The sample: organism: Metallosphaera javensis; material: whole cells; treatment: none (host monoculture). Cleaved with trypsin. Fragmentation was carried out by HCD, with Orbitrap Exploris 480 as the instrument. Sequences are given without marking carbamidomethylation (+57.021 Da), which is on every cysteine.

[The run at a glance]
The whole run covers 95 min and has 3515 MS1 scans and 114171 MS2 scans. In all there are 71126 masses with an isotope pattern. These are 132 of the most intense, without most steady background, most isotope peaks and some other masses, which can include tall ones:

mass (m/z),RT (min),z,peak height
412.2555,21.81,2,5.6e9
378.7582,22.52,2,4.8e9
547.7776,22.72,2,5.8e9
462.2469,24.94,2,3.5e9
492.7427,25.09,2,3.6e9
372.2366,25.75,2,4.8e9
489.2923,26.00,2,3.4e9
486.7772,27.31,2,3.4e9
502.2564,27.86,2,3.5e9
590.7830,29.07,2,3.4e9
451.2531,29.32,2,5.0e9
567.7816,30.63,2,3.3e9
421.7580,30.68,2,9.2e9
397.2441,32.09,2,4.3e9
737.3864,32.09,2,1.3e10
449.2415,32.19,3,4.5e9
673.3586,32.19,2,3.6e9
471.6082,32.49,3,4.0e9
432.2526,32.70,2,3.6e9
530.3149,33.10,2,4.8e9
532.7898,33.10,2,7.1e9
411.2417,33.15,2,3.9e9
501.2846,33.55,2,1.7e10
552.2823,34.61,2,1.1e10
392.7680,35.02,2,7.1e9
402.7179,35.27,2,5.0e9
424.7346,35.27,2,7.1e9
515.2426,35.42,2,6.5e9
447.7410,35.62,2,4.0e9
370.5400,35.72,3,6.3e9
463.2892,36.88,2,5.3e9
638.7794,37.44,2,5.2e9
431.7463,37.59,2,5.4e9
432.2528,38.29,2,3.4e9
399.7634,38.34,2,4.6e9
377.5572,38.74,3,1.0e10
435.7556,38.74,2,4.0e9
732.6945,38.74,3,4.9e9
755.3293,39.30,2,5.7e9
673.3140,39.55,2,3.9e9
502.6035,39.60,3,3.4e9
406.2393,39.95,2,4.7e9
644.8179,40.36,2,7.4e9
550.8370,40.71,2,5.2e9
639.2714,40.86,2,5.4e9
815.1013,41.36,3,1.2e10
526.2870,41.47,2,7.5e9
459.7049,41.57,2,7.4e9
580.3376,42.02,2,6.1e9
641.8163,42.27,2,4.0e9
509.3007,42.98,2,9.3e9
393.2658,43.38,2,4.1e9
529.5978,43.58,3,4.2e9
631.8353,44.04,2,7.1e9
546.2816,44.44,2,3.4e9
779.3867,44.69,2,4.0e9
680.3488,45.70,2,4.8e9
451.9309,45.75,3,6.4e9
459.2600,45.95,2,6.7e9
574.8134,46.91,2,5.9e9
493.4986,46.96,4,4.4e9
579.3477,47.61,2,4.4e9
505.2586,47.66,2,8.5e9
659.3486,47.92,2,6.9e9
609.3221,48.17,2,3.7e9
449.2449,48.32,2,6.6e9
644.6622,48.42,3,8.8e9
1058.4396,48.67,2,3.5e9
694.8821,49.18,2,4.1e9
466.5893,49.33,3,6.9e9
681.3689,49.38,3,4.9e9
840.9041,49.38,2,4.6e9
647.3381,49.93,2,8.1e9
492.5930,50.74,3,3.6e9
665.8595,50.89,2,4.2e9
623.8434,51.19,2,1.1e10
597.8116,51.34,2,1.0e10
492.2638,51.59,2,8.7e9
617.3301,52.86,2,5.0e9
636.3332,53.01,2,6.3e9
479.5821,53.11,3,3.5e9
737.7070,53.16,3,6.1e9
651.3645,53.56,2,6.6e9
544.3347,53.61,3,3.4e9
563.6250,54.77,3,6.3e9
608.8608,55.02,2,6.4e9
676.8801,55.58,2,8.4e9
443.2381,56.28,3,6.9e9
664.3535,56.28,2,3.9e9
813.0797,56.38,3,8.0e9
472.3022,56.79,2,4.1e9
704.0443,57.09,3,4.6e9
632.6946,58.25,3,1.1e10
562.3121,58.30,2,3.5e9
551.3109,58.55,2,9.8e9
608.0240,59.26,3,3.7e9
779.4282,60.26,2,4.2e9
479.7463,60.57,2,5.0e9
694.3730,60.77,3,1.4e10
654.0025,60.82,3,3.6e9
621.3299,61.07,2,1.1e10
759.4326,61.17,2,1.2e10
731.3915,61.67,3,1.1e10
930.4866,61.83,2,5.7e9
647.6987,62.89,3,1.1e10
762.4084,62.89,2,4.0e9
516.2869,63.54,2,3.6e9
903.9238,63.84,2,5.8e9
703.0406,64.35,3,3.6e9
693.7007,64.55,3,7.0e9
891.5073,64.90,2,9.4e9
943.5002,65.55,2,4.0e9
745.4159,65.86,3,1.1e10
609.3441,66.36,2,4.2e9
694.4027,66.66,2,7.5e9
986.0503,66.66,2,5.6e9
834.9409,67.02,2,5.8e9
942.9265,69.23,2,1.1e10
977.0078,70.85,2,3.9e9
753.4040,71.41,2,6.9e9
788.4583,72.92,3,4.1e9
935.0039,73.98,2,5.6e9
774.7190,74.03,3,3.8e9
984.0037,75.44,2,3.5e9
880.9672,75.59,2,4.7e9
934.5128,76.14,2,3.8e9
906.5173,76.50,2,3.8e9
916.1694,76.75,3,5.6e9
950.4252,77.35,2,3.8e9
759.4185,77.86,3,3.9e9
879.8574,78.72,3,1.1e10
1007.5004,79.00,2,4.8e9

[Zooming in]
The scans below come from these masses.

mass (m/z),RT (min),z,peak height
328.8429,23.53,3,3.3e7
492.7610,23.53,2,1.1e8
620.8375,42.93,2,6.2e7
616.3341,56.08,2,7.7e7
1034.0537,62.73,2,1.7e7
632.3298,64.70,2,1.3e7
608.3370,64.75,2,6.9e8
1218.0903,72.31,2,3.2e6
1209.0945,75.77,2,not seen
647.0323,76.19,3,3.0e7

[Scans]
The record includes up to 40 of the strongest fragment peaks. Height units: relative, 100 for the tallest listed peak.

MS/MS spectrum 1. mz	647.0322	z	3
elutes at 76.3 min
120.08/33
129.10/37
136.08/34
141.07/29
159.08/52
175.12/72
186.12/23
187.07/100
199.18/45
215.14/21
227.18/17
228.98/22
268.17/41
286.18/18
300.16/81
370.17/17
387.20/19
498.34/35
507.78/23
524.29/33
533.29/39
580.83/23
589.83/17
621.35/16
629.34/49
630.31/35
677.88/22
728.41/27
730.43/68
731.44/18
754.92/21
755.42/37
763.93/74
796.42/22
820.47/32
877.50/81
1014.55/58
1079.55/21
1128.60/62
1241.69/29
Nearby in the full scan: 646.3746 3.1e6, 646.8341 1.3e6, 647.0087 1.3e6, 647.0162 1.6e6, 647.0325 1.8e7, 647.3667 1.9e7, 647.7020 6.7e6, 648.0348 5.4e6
Candidates, best first:
#1 GELIATLLNHFTMPLIR: almost certain
Labelled peaks: y_1 at 175.12, y_4 at 498.34, y_6 at 730.43, y_7 at 877.50, y_8 at 1014.55, y_8^2 at 507.78, y_9 at 1128.60, y_10 at 1241.69, y_10^2 at 621.35, y_11^2 at 677.88, y_12^2 at 728.41, y_13^2 at 763.93, y_14^2 at 820.47, b_2 at 187.07, b_3 at 300.16, y_13-18^2 at 754.92, y_13-17^2 at 755.42, a_2 at 159.08, int LI-28 at 199.18, int TL at 215.14, int LI at 227.18, int IAT-18 at 268.17, int IAT at 286.18, immonium F at 120.08

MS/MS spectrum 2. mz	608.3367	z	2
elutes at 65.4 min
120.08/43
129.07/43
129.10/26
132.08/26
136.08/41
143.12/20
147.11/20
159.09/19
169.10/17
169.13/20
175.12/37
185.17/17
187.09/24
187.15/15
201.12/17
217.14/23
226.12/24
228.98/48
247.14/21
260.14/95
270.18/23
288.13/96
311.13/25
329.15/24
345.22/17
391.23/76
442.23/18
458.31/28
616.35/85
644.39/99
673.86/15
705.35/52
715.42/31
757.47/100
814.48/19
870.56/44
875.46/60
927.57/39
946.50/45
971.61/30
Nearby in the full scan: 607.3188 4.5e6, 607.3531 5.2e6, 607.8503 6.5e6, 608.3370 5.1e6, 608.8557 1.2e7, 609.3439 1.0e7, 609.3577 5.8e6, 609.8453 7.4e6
Candidates, best first:
#1 VGLAGLGVMGWR: highly likely
Labelled peaks: y_1 at 175.12, y_6 at 705.35, y_8 at 875.46, y_9 at 946.50, b_3 at 270.18, a_2 at 129.10, immonium W at 159.09
Another precursor seems to contribute: TWLVVPQPFK, charge 2, m/z 607.85; its peaks: y_1 at 147.11, b_2 at 288.13, y_3 at 391.23, y_5 at 616.35, y_6 at 715.42, y_7 at 814.48, y_8 at 927.57

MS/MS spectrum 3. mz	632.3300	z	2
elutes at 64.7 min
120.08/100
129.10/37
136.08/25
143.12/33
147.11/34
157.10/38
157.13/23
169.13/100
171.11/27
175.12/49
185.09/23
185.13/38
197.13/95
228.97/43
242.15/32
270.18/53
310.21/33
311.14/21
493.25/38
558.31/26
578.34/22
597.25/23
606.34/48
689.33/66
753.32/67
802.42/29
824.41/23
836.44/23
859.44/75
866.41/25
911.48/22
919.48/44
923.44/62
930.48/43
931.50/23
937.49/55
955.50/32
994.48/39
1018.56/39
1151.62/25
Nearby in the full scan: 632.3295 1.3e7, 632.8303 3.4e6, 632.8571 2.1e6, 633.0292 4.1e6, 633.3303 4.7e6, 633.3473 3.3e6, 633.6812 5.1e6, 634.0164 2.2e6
Against scan 2, the neutral mass is about 47.99 Da heavier. Shared peaks include that scan's b_3 and y_1. Shifted by that mass: scan 2's y_8 to 923.44, y_9 to 994.48.
Candidates, best first:
#1 VGLAGLGVM[+15.9949]GW[+31.9898]R: highly likely
Labelled peaks: y_1 at 175.12, y_4 at 597.25, y_7 at 866.41, y_8 at 923.44, y_9 at 994.48, b_2 at 157.10, b_3 at 270.18, y_6-64 at 689.33, y_7-64 at 802.42, y_8-64 at 859.44, y_9-64 at 930.48, a_2 at 129.10, int GLA at 242.15

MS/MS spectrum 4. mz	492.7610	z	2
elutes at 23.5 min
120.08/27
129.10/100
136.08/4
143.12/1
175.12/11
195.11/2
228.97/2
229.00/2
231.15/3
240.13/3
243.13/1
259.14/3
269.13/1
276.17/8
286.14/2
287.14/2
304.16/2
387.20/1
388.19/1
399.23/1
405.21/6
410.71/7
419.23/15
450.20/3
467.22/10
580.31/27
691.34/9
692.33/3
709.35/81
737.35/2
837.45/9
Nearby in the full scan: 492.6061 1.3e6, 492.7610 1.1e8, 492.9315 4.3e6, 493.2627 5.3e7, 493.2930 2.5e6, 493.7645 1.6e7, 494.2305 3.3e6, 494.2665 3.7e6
Candidates, best first:
#1 FKELYER: almost certain
Labelled peaks: y_1 at 175.12, y_2 at 304.16, y_3 at 467.22, y_4 at 580.31, y_5 at 709.35, y_6 at 837.45, y_6^2 at 419.23, b_2 at 276.17, b_3 at 405.21, y_2-17 at 287.14, y_3-17 at 450.20, y_5-18 at 691.34, y_6-17^2 at 410.71, b_2-17 at 259.14, b_3-18 at 387.20, b_3-17 at 388.19, int EL at 243.13, immonium F at 120.08, immonium Y at 136.08

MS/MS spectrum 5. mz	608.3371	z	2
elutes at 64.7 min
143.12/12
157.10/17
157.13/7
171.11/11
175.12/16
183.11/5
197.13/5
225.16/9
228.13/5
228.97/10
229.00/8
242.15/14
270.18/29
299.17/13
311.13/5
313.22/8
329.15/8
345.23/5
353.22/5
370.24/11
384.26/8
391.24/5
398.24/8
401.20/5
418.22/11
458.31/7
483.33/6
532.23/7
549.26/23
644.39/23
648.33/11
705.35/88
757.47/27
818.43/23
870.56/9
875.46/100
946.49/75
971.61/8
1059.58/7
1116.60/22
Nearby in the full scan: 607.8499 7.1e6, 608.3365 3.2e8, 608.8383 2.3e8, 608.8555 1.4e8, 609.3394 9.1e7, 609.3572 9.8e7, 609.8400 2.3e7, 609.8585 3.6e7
The same precursor as scan 2. The peaks in common include scan 2's b_3, y_1, y_6, y_8 and y_9.
Candidates, best first:
#1 VGLAGLGVMGWR: almost certain
Labelled peaks: y_1 at 175.12, y_3 at 418.22, y_4 at 549.26, y_5 at 648.33, y_6 at 705.35, y_7 at 818.43, y_8 at 875.46, y_9 at 946.49, y_10 at 1059.58, y_11 at 1116.60, b_2 at 157.10, b_3 at 270.18, b_5 at 398.24, y_4-17 at 532.23, a_5 at 370.24, int GL-28 at 143.12, int GL at 171.11, int GLG at 228.13, int GLA at 242.15, int GLAG at 299.17

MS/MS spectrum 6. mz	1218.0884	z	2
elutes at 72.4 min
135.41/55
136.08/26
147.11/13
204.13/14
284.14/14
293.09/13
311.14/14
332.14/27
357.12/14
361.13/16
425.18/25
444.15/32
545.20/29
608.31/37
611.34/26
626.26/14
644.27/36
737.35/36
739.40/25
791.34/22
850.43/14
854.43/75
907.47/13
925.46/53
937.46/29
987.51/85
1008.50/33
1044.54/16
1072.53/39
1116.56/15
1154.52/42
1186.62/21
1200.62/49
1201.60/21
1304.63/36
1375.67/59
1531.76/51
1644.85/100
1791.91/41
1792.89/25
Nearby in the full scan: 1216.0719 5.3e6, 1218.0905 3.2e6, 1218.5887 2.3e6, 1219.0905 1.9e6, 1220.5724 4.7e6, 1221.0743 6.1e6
Candidates, best first: no peptide assigned

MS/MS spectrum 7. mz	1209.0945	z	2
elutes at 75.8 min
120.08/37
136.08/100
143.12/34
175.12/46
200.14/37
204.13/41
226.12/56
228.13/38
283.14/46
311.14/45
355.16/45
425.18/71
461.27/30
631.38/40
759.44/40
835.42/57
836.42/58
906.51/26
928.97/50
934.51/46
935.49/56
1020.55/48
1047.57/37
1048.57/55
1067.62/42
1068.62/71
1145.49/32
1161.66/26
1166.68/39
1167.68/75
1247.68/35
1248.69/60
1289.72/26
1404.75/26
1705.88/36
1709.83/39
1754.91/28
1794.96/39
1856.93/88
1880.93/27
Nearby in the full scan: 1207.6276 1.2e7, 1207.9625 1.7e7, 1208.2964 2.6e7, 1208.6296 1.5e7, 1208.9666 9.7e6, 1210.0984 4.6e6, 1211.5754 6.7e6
Candidates, best first:
#1 YFNIGISEQDMVNFGAGLSAVGK: highly likely
Labelled peaks: y_2 at 204.13, y_5 at 461.27, y_7 at 631.38, y_9 at 759.44, y_10 at 906.51, y_11 at 1020.55, y_17 at 1709.83, b_2 at 311.14, b_3 at 425.18, a_2 at 283.14, int AVG at 228.13, immonium F at 120.08, immonium Y at 136.08

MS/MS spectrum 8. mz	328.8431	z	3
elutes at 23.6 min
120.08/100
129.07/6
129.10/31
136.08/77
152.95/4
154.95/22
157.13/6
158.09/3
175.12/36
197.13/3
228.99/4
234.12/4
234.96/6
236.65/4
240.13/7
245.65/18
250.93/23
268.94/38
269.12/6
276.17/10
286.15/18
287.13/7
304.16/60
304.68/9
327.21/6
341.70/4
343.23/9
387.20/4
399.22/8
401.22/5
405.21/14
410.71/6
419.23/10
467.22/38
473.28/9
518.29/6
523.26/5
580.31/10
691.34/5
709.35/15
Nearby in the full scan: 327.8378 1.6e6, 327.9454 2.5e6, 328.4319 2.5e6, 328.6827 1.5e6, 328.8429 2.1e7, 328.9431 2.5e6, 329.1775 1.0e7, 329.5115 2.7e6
The same neutral mass as scan 4, at another charge and at about the same time. Recurring here: that scan's b_2, b_3, y_1, y_2, y_3, y_4, y_5 and y_6^2.
Candidates, best first:
#1 FKELYER: almost certain
Labelled peaks: y_1 at 175.12, y_2 at 304.16, y_3 at 467.22, y_3^2 at 234.12, y_4 at 580.31, y_5 at 709.35, y_6^2 at 419.23, b_2 at 276.17, b_3 at 405.21, b_4 at 518.29, y_1-17 at 158.09, y_2-18 at 286.15, y_2-17 at 287.13, y_5-18 at 691.34, y_6-17^2 at 410.71, b_3-18 at 387.20, immonium F at 120.08, immonium Y at 136.08

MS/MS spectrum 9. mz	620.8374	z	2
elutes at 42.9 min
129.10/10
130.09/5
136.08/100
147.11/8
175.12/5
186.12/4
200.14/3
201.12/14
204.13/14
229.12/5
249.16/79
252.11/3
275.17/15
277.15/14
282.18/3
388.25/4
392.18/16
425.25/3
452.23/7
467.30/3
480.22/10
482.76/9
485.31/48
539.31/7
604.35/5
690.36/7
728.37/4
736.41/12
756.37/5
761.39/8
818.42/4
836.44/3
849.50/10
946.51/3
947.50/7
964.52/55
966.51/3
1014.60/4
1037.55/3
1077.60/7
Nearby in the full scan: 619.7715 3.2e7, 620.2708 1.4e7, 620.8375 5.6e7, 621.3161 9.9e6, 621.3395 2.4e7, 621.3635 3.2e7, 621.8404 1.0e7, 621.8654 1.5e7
Candidates, best first:
#1 YIDLNHPLAGK: almost certain
Labelled peaks: y_1 at 147.11, y_2 at 204.13, y_3 at 275.17, y_4 at 388.25, y_5 at 485.31, y_7 at 736.41, y_8 at 849.50, y_8^2 at 425.25, y_9 at 964.52, y_9^2 at 482.76, y_10 at 1077.60, y_10^2 at 539.31, b_2 at 277.15, b_3 at 392.18, b_6 at 756.37, b_8 at 966.51, b_9 at 1037.55, y_1-18 at 129.10, y_1-17 at 130.09, y_2-18 at 186.12, y_9-18 at 946.51, y_9-17 at 947.50, a_2 at 249.16, a_6 at 728.37, int ID-28 at 201.12, int ID at 229.12, int NH at 252.11, int PLA at 282.18, int DLNH at 480.22, immonium Y at 136.08

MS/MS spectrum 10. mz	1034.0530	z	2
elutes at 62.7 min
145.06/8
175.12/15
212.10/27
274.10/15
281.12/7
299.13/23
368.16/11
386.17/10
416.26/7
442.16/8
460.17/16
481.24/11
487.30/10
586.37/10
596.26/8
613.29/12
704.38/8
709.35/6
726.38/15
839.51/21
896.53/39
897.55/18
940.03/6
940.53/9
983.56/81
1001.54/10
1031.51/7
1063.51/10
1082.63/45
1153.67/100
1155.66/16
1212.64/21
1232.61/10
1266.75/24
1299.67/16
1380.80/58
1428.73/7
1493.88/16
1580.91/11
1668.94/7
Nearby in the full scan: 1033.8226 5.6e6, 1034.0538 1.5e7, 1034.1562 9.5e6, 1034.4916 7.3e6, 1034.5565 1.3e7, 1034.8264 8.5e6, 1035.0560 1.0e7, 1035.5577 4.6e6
Candidates, best first:
#1 GMPNSSINIAVSGPGVVAGAIR: almost certain
Labelled peaks: y_1 at 175.12, y_4 at 416.26, y_5 at 487.30, y_6 at 586.37, y_9 at 839.51, y_10 at 896.53, y_11 at 983.56, y_12 at 1082.63, y_13 at 1153.67, y_14 at 1266.75, y_15 at 1380.80, y_16 at 1493.88, y_17 at 1580.91, y_20^2 at 940.03, int PN at 212.10, int PNS-18 at 281.12, int PNS at 299.13, int PNSS at 386.17, int PNSSIN at 613.29, y_20^2 13C at 940.53
Another precursor seems to contribute: SGEADIAM[+15.9949]AIGVEQM[+15.9949]HQSPNPTVVEMIGR, charge 3, m/z 1033.82; its peaks: b_2 at 145.06, b_3 at 274.10, b_5 at 460.17, y_6 at 704.38, y_9 at 1001.54, y_11 at 1212.64, y_12 at 1299.67

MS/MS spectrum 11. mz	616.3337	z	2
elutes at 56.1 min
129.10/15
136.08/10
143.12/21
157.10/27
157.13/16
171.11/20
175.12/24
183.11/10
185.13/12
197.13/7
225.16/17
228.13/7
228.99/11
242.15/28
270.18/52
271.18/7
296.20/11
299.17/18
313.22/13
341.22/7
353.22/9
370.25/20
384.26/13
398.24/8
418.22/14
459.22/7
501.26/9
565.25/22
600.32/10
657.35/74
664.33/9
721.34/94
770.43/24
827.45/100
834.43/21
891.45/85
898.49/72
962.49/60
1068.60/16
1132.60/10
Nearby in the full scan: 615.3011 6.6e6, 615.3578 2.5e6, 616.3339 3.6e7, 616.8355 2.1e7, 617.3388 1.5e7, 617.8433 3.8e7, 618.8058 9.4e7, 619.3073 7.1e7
Compared with scan 5, this peptide measures about 15.99 Da heavier. Shared peaks include that scan's b_2, b_3, b_5, y_1 and y_3. Moved by the same mass: that scan's y_4 to 565.25, y_5 to 664.33, y_6 to 721.34, y_7 to 834.43, y_8 to 891.45.
Candidates, best first:
#1 VGLAGLGVM[+15.9949]GWR: almost certain
Labelled peaks: y_1 at 175.12, y_3 at 418.22, y_4 at 565.25, y_5 at 664.33, y_6 at 721.34, y_7 at 834.43, y_8 at 891.45, y_9 at 962.49, y_11 at 1132.60, b_2 at 157.10, b_3 at 270.18, b_4 at 341.22, b_5 at 398.24, y_4-64 at 501.26, y_5-64 at 600.32, y_6-64 at 657.35, y_7-64 at 770.43, y_8-64 at 827.45, y_9-64 at 898.49, y_11-64 at 1068.60, a_2 at 129.10, a_4 at 313.22, a_5 at 370.25, int GL-28 at 143.12, int LA-28 at 157.13, int GL at 171.11, int LA at 185.13, int GLG at 228.13, int GLA at 242.15, int GLAG at 299.17

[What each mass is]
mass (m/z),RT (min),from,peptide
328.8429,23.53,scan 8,FKELYER
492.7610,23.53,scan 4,FKELYER
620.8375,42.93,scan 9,YIDLNHPLAGK
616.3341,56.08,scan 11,VGLAGLGVM[+15.9949]GWR
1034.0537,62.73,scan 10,GMPNSSINIAVSGPGVVAGAIR
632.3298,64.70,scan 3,VGLAGLGVM[+15.9949]GW[+31.9898]R
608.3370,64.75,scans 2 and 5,VGLAGLGVMGWR
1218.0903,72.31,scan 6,unlabelled
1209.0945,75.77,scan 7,YFNIGISEQDMVNFGAGLSAVGK
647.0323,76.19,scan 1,GELIATLLNHFTMPLIR